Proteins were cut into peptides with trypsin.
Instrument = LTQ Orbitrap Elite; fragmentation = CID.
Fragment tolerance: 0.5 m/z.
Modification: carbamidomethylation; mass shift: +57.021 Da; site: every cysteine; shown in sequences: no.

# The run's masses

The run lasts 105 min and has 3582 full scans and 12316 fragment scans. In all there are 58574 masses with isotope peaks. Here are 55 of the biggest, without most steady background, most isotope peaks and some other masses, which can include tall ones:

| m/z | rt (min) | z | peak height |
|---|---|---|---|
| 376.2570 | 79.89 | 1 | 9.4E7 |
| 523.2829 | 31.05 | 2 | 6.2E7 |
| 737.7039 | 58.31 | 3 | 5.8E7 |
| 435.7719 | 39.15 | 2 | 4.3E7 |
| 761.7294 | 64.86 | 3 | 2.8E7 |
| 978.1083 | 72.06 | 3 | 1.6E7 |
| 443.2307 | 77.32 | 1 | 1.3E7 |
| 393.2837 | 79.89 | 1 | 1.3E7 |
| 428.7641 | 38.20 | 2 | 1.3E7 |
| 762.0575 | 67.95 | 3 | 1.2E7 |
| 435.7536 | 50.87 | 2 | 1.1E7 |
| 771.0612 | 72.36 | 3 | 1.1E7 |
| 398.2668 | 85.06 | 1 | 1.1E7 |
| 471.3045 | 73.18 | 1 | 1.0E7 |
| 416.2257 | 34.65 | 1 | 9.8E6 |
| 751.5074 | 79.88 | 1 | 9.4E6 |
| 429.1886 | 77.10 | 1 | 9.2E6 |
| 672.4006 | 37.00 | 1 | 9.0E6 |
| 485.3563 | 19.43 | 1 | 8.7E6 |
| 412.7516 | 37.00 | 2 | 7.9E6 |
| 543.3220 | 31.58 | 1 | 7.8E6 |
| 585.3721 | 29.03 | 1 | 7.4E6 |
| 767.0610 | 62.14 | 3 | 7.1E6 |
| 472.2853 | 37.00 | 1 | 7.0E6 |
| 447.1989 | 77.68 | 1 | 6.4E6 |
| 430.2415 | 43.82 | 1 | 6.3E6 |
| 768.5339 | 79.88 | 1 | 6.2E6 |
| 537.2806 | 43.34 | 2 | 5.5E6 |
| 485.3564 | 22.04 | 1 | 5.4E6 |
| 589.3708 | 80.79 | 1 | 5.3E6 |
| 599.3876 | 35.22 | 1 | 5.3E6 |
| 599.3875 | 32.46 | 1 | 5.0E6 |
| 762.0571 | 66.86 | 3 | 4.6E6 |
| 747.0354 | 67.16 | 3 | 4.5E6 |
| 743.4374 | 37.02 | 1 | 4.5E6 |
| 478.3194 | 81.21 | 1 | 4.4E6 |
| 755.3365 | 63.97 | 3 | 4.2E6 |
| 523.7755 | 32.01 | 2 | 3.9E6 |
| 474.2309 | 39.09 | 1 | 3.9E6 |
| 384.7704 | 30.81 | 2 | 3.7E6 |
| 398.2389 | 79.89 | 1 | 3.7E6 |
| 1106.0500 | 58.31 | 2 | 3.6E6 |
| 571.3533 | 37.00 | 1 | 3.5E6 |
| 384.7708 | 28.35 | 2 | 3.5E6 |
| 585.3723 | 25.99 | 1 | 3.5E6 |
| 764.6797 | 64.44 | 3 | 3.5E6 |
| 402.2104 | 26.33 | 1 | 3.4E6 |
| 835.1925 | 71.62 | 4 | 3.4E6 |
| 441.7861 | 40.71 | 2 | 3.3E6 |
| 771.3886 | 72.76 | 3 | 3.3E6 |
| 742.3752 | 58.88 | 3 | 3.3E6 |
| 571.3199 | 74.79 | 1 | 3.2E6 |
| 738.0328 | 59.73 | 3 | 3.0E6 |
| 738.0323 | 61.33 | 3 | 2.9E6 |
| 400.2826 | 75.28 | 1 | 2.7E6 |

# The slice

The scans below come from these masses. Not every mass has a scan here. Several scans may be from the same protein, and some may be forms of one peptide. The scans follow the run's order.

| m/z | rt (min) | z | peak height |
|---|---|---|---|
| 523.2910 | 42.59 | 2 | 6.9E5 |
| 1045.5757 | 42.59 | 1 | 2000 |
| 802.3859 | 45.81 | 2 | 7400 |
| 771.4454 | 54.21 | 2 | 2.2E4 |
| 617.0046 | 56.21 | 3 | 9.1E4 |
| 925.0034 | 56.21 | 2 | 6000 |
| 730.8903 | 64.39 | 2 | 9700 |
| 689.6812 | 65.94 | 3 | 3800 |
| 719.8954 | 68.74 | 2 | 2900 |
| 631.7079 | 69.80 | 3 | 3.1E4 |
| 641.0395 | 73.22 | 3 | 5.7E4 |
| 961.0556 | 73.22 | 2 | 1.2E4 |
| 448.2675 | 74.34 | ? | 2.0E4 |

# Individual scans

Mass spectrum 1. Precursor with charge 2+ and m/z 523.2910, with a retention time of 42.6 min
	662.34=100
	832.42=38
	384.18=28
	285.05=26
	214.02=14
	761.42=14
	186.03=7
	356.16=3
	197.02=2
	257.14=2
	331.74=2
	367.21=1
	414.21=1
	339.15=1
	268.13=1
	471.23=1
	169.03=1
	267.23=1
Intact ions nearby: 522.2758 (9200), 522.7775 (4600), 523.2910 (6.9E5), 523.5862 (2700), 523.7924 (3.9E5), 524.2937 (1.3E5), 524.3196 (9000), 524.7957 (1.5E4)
Putative peptide: NVAVPLYNR (0.90)
Marked peaks:
| m/z | ion |
|---|---|
| 186.03 | a2+ |
| 197.02 | b2-NH3+ |
| 214.02 | b2+ |
| 257.14 | a3+ |
| 268.13 | b3-NH3+ |
| 285.05 | b3+ |
| 356.16 | a4+ |
| 384.18 | b4+ |
| 662.34 | y5+ |
| 761.42 | y6+ |
| 832.42 | y7+ |

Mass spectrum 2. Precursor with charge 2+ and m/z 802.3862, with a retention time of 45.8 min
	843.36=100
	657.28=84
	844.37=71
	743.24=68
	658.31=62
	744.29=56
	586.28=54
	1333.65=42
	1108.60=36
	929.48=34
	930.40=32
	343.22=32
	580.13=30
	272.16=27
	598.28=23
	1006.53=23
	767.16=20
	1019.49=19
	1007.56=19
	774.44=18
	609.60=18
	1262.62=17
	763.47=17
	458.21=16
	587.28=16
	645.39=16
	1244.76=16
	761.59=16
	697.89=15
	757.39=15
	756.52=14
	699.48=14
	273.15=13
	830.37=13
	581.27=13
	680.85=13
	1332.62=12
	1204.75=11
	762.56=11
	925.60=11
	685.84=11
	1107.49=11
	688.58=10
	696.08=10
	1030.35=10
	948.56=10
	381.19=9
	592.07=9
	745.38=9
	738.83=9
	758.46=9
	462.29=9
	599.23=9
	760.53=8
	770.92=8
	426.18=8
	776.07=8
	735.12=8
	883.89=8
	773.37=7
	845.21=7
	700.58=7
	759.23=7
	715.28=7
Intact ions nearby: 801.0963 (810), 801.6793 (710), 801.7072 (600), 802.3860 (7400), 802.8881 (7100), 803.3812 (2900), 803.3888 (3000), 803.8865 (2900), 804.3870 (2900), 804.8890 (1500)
Putative peptide: [Gln->pyro-Glu]-QVSAQTYSVAQDAPR (0.99)
Marked peaks:
| m/z | ion |
|---|---|
| 272.16 | y2+ |
| 343.22 | y3+ |
| 458.21 | y4+ |
| 586.28 | y5+ |
| 587.28 | y5+ isotope |
| 598.28 | b6+ |
| 599.23 | b6+ isotope |
| 657.28 | y6+ |
| 743.24 | b7-H2O+ |
| 756.52 | y7+ |
| 830.37 | b8-H2O+ |
| 843.36 | y8+ |
| 929.48 | b9-H2O+ |
| 1006.53 | y9+ |
| 1007.56 | y9+ isotope |
| 1107.49 | y10+ |
| 1332.62 | b13+ |

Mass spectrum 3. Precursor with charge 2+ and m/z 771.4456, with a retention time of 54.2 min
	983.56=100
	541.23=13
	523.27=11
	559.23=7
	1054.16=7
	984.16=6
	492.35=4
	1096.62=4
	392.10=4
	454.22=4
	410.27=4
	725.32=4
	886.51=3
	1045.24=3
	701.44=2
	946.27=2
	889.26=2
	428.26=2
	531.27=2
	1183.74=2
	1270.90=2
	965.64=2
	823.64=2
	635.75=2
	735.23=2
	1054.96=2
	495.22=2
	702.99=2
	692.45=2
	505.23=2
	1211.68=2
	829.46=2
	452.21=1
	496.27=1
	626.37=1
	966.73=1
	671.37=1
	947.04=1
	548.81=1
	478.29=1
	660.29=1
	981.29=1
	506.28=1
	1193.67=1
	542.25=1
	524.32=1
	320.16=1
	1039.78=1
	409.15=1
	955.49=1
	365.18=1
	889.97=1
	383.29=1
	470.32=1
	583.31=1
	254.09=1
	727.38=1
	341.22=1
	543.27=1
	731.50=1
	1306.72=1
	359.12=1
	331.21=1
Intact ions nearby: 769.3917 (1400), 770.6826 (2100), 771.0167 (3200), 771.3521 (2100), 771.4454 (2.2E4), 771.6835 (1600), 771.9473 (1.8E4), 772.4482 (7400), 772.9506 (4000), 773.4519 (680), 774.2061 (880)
Putative peptide: SLASSLPGQTK[Formyl]ILAK (0.80) or SLASSLPGQT[Formyl]KILAK (0.10)
Marked peaks for the first candidate:
| m/z | ion |
|---|---|
| 428.26 | b5-H2O+ |
| 492.35 | y9++ |
| 531.27 | a6+ |
| 541.23 | b6-H2O+ |
| 542.25 | b6-H2O+ isotope |
| 559.23 | b6+ |
| 701.44 | y6+ |
| 886.51 | y8+ |
| 983.56 | y9+ |
| 1096.62 | y10+ |

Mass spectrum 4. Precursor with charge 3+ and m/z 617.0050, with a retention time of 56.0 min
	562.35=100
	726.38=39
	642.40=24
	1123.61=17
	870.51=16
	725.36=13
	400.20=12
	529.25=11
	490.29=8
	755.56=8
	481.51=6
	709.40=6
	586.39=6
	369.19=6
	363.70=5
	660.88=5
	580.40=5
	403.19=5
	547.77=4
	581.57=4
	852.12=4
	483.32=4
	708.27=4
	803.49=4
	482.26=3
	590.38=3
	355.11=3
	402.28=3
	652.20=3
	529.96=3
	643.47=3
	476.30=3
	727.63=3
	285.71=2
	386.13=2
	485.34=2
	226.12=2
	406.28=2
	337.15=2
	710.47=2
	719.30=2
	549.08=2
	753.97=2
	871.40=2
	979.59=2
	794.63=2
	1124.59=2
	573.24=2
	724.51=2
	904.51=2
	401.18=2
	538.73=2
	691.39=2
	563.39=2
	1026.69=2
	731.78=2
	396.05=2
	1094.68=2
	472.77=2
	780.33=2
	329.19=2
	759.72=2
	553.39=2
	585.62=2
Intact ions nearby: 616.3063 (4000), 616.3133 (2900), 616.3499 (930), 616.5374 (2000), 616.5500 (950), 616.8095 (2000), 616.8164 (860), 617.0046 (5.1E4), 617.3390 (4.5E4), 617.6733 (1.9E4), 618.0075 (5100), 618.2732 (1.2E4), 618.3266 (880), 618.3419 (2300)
Putative peptide: DKSGPLQPGVDIIEGPVK (0.99)
Marked peaks:
| m/z | ion |
|---|---|
| 226.12 | b2-H2O+ |
| 363.70 | b7++ |
| 400.20 | y4+ |
| 401.18 | y4+ isotope |
| 476.30 | y9-H2O++ |
| 490.29 | b10++ |
| 529.25 | y5+ |
| 547.77 | b11++ |
| 562.35 | y11++ |
| 580.40 | b6-H2O+ |
| 642.40 | y6+ |
| 643.47 | y6+ isotope |
| 660.88 | b13++ |
| 708.27 | b7-H2O+ |
| 709.40 | b7-NH3+ |
| 710.47 | b7-NH3+ isotope |
| 725.36 | b14++ |
| 726.38 | b7+ |
| 753.97 | b15++ |
| 755.56 | y7+ |
| 803.49 | y16++ |
| 852.12 | b17++ |
| 870.51 | y8+ |
| 871.40 | y8+ isotope |
| 979.59 | b10+ |
| 1123.61 | y11+ |
| 1124.59 | y11+ isotope |

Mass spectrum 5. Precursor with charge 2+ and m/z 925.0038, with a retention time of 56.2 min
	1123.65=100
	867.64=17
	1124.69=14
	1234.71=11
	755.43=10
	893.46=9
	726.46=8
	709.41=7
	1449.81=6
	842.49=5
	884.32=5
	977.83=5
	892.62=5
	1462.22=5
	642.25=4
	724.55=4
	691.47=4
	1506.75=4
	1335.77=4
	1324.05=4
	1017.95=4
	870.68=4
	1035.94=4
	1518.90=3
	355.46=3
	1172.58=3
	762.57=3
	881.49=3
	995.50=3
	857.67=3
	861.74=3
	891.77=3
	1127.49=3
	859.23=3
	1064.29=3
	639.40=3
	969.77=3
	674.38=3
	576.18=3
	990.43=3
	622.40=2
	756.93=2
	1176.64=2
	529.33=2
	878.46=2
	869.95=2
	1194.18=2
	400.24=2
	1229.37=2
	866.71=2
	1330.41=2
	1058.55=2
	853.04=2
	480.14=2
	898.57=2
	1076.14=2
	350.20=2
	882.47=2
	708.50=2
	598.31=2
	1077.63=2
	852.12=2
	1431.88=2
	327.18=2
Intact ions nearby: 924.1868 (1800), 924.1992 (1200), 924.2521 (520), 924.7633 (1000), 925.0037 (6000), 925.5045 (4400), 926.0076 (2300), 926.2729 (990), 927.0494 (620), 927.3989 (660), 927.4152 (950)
Same neutral mass as scan 4, at another charge and at about the same time. Recurring here: scan 4's b7+, y4+, y5+, y6+, y7+, y8+ and y11+.
Putative peptide: DKSGPLQPGVDIIEGPVK (0.99)
Marked peaks:
| m/z | ion |
|---|---|
| 400.24 | y4+ |
| 529.33 | y5+ |
| 598.31 | b6+ |
| 642.25 | y6+ |
| 708.50 | b7-H2O+ |
| 709.41 | b7-NH3+ |
| 726.46 | b7+ |
| 755.43 | y7+ |
| 867.64 | y17++ |
| 870.68 | y8+ |
| 969.77 | y9+ |
| 1077.63 | b11-NH3+ |
| 1123.65 | y11+ |
| 1124.69 | y11+ isotope |
| 1234.71 | y12-NH3+ |
| 1431.88 | b14-H2O+ |
| 1449.81 | b14+ |
| 1506.75 | b15+ |
| 1518.90 | y15+ |

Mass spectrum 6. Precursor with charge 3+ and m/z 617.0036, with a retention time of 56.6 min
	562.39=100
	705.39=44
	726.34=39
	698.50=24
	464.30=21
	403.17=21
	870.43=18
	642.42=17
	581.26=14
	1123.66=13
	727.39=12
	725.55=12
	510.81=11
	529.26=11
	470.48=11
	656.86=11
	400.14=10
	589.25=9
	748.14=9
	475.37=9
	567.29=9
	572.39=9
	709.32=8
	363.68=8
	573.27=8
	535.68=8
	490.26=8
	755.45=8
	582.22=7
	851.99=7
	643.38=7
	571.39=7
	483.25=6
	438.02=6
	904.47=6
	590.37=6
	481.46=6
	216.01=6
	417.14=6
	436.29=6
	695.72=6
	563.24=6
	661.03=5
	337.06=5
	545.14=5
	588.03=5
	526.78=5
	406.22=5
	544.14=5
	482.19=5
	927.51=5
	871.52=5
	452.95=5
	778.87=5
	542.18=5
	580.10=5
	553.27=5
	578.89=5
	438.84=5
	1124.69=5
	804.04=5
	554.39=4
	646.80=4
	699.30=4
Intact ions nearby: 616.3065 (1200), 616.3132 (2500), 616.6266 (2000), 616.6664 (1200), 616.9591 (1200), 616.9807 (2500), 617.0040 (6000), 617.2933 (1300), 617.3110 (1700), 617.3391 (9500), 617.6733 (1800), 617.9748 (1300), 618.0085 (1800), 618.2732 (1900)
Same neutral mass as scan 5, at another charge and at about the same time. Recurring here: scan 5's b7+, y4+, y5+, y6+, y7+, y8+ and y11+.
Putative peptide: DKSGPLQPGVDIIEGPVK (0.90)
Marked peaks:
| m/z | ion |
|---|---|
| 216.01 | a2+ |
| 363.68 | b7++ |
| 400.14 | y4+ |
| 490.26 | b10++ |
| 529.26 | y5+ |
| 562.39 | y11++ |
| 581.26 | b6-NH3+ |
| 582.22 | b6-NH3+ isotope |
| 642.42 | y6+ |
| 643.38 | y6+ isotope |
| 661.03 | b13++ |
| 709.32 | b7-NH3+ |
| 725.55 | b14++ |
| 726.34 | b7+ |
| 727.39 | b7+ isotope |
| 755.45 | y7+ |
| 851.99 | b17++ |
| 870.43 | y8+ |
| 871.52 | y8+ isotope |
| 1123.66 | y11+ |
| 1124.69 | y11+ isotope |

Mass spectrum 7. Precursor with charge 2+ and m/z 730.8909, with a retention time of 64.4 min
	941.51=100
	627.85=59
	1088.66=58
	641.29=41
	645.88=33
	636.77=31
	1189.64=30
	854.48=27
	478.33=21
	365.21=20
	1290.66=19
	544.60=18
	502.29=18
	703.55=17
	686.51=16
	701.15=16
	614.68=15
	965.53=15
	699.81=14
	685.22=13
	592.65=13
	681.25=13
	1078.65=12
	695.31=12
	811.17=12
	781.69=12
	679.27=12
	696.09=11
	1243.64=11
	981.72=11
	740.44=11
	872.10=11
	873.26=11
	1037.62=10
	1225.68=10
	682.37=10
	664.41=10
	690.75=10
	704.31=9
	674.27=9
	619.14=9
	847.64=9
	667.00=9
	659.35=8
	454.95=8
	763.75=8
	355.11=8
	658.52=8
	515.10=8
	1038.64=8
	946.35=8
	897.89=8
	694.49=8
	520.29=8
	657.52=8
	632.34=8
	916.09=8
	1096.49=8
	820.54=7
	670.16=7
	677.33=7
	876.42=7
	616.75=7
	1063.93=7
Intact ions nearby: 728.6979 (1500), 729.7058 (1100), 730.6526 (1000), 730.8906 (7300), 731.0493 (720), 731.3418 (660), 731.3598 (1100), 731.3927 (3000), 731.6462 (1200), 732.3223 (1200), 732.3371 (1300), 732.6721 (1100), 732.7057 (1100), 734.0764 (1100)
Putative peptide: AVTTFSNVYLFAK (0.99)
Marked peaks:
| m/z | ion |
|---|---|
| 355.11 | b4-H2O+ |
| 365.21 | y3+ |
| 478.33 | y4+ |
| 502.29 | b5-H2O+ |
| 520.29 | b5+ |
| 641.29 | y5+ |
| 645.88 | y11++ |
| 740.44 | y6+ |
| 820.54 | b8+ |
| 854.48 | y7+ |
| 941.51 | y8+ |
| 965.53 | b9-H2O+ |
| 1078.65 | b10-H2O+ |
| 1088.66 | y9+ |
| 1096.49 | b10+ |
| 1189.64 | y10+ |
| 1225.68 | b11-H2O+ |
| 1243.64 | b11+ |
| 1290.66 | y11+ |

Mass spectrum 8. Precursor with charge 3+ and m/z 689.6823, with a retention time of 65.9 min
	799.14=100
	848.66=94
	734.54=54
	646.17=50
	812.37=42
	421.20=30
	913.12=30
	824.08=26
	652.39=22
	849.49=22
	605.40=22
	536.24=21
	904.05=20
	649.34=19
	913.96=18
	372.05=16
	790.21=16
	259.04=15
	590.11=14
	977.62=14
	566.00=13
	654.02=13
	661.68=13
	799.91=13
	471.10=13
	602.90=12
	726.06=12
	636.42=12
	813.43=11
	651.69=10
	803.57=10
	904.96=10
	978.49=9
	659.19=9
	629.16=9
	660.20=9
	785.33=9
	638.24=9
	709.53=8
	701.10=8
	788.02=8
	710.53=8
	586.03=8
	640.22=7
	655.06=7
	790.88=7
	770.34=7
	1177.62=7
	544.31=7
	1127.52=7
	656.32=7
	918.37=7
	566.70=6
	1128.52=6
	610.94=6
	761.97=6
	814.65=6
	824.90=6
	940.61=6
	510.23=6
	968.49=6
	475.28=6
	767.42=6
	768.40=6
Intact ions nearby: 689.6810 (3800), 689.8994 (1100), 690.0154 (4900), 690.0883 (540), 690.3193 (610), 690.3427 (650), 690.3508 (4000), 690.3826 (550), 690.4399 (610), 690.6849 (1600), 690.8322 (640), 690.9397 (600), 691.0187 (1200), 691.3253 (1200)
Putative peptide: [Acetyl]-AEEVEEERLKYLDFVR (0.99)
Marked peaks:
| m/z | ion |
|---|---|
| 372.05 | b3+ |
| 421.20 | y3+ |
| 471.10 | b4+ |
| 536.24 | y4+ |
| 566.00 | y13+++ |
| 605.40 | y9++ |
| 649.34 | y5+ |
| 734.54 | y11++ |
| 799.14 | y12++ |
| 812.37 | y6+ |
| 813.43 | y6+ isotope |
| 824.08 | b13++ |
| 848.66 | y13++ |
| 904.05 | y14-H2O++ |
| 913.12 | y14++ |
| 940.61 | y7+ |
| 968.49 | y15-H2O++ |
| 977.62 | y15++ |
| 1127.52 | b9+ |

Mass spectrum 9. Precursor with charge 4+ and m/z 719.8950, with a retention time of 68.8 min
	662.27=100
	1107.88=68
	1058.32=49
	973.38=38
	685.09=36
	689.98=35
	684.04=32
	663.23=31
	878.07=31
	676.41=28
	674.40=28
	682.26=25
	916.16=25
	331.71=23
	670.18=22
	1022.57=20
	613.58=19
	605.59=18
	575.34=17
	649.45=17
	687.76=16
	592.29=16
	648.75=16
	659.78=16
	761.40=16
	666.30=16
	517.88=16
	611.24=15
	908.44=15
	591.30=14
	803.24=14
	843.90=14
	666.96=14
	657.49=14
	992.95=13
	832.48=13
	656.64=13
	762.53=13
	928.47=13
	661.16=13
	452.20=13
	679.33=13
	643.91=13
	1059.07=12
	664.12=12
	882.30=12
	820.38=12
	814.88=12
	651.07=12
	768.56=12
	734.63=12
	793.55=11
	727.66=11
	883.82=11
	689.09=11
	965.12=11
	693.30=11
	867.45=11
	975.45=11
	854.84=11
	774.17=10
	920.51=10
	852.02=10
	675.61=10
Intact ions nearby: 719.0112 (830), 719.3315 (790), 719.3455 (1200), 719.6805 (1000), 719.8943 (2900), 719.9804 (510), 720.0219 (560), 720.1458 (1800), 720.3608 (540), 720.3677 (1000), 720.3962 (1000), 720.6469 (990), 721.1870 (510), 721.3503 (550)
Putative peptide: DKSGPLQPGVDIIEGPVKNVAVPLYNR isolated at M+1 (0.90)
Marked peaks:
| m/z | ion |
|---|---|
| 452.20 | y3+ |
| 661.16 | b13++ |
| 662.27 | y5+ |
| 663.23 | y5+ isotope |
| 685.09 | y19+++ |
| 761.40 | y6+ |
| 832.48 | y7+ |
| 852.02 | b17++ |
| 916.16 | b18++ |
| 973.38 | b19++ |
| 1022.57 | b20++ |
| 1058.32 | b21++ |
| 1107.88 | b22++ |

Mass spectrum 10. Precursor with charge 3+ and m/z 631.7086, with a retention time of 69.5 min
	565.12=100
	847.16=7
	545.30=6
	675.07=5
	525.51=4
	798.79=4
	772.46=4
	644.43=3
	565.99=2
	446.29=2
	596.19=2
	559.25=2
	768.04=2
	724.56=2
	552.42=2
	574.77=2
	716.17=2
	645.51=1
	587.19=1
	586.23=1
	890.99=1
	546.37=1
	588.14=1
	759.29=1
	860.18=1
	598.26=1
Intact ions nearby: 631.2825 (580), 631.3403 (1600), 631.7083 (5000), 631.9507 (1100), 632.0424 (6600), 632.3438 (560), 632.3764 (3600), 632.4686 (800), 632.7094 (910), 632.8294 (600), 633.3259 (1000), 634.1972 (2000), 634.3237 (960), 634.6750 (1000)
Putative peptide: SLPPIVKDASIQVVSAIR (0.90)
Marked peaks:
| m/z | ion |
|---|---|
| 446.29 | y4+ |
| 545.30 | y5+ |
| 546.37 | y5+ isotope |
| 565.12 | y16+++ |
| 644.43 | y6+ |
| 645.51 | y6+ isotope |
| 675.07 | b13++ |
| 772.46 | y7+ |
| 798.79 | y15++ |
| 847.16 | y16++ |

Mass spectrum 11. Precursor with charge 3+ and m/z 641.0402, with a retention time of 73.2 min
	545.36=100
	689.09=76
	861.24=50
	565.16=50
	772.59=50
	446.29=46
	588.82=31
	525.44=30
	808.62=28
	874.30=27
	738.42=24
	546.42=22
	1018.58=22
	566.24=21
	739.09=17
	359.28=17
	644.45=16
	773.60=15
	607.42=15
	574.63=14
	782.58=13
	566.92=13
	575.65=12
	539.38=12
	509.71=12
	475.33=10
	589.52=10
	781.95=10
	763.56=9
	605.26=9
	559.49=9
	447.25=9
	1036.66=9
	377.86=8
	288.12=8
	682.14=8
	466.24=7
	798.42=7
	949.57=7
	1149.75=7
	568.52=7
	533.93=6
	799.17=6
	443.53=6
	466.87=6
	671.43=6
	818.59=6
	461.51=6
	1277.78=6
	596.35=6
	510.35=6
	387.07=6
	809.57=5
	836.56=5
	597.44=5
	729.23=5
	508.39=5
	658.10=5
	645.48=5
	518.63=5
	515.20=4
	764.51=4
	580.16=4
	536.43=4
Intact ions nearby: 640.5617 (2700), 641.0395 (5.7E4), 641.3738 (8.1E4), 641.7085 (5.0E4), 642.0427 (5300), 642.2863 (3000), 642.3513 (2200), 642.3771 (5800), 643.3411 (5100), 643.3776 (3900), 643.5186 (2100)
Relative to scan 10, this peptide measures about 27.99 Da heavier. The peaks in common include that scan's y4+, y5+, y6+ and y7+. Shifted by that mass, divided by the ion's charge: scan 10's b13++ to 689.09, y16++ to 861.24, y16+++ to 574.63.
Putative peptide: SLPPIVK[Formyl]DASIQVVSAIR (0.85)
Marked peaks:
| m/z | ion |
|---|---|
| 288.12 | y2+ |
| 359.28 | y3+ |
| 443.53 | y8++ |
| 446.29 | y4+ |
| 447.25 | y4+ isotope |
| 475.33 | b9++ |
| 508.39 | b5+ |
| 509.71 | y14+++ or b10-H2O++ |
| 545.36 | y5+ |
| 546.42 | y5+ isotope |
| 574.63 | y16+++ |
| 580.16 | y11++ |
| 607.42 | b6+ |
| 644.45 | y6+ |
| 645.48 | y6+ isotope |
| 658.10 | y12++ |
| 689.09 | b13++ |
| 738.42 | b14++ |
| 763.56 | b7+ |
| 764.51 | b7+ isotope |
| 772.59 | y7+ |
| 773.60 | y7+ isotope |
| 781.95 | b15++ |
| 808.62 | b16-H2O++ |
| 861.24 | y16++ |
| 874.30 | b17++ |
| 949.57 | b9+ |
| 1018.58 | b10-H2O+ |
| 1036.66 | b10+ |
| 1149.75 | b11+ |
| 1277.78 | b12+ |

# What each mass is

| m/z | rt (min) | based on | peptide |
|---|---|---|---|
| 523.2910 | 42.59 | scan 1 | NVAVPLYNR |
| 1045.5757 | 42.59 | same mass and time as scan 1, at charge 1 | NVAVPLYNR |
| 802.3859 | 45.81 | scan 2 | [Gln->pyro-Glu]-QVSAQTYSVAQDAPR |
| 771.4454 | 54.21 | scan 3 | SLASSLPGQTK[Formyl]ILAK (site uncertain) |
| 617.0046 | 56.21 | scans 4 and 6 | DKSGPLQPGVDIIEGPVK |
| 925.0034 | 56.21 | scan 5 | DKSGPLQPGVDIIEGPVK |
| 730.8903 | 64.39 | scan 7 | AVTTFSNVYLFAK |
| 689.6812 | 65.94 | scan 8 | [Acetyl]-AEEVEEERLKYLDFVR |
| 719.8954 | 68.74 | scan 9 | DKSGPLQPGVDIIEGPVKNVAVPLYNR isolated at M+1 |
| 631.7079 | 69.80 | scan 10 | SLPPIVKDASIQVVSAIR |
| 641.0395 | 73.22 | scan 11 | SLPPIVK[Formyl]DASIQVVSAIR |
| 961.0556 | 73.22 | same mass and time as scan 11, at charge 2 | SLPPIVK[Formyl]DASIQVVSAIR |
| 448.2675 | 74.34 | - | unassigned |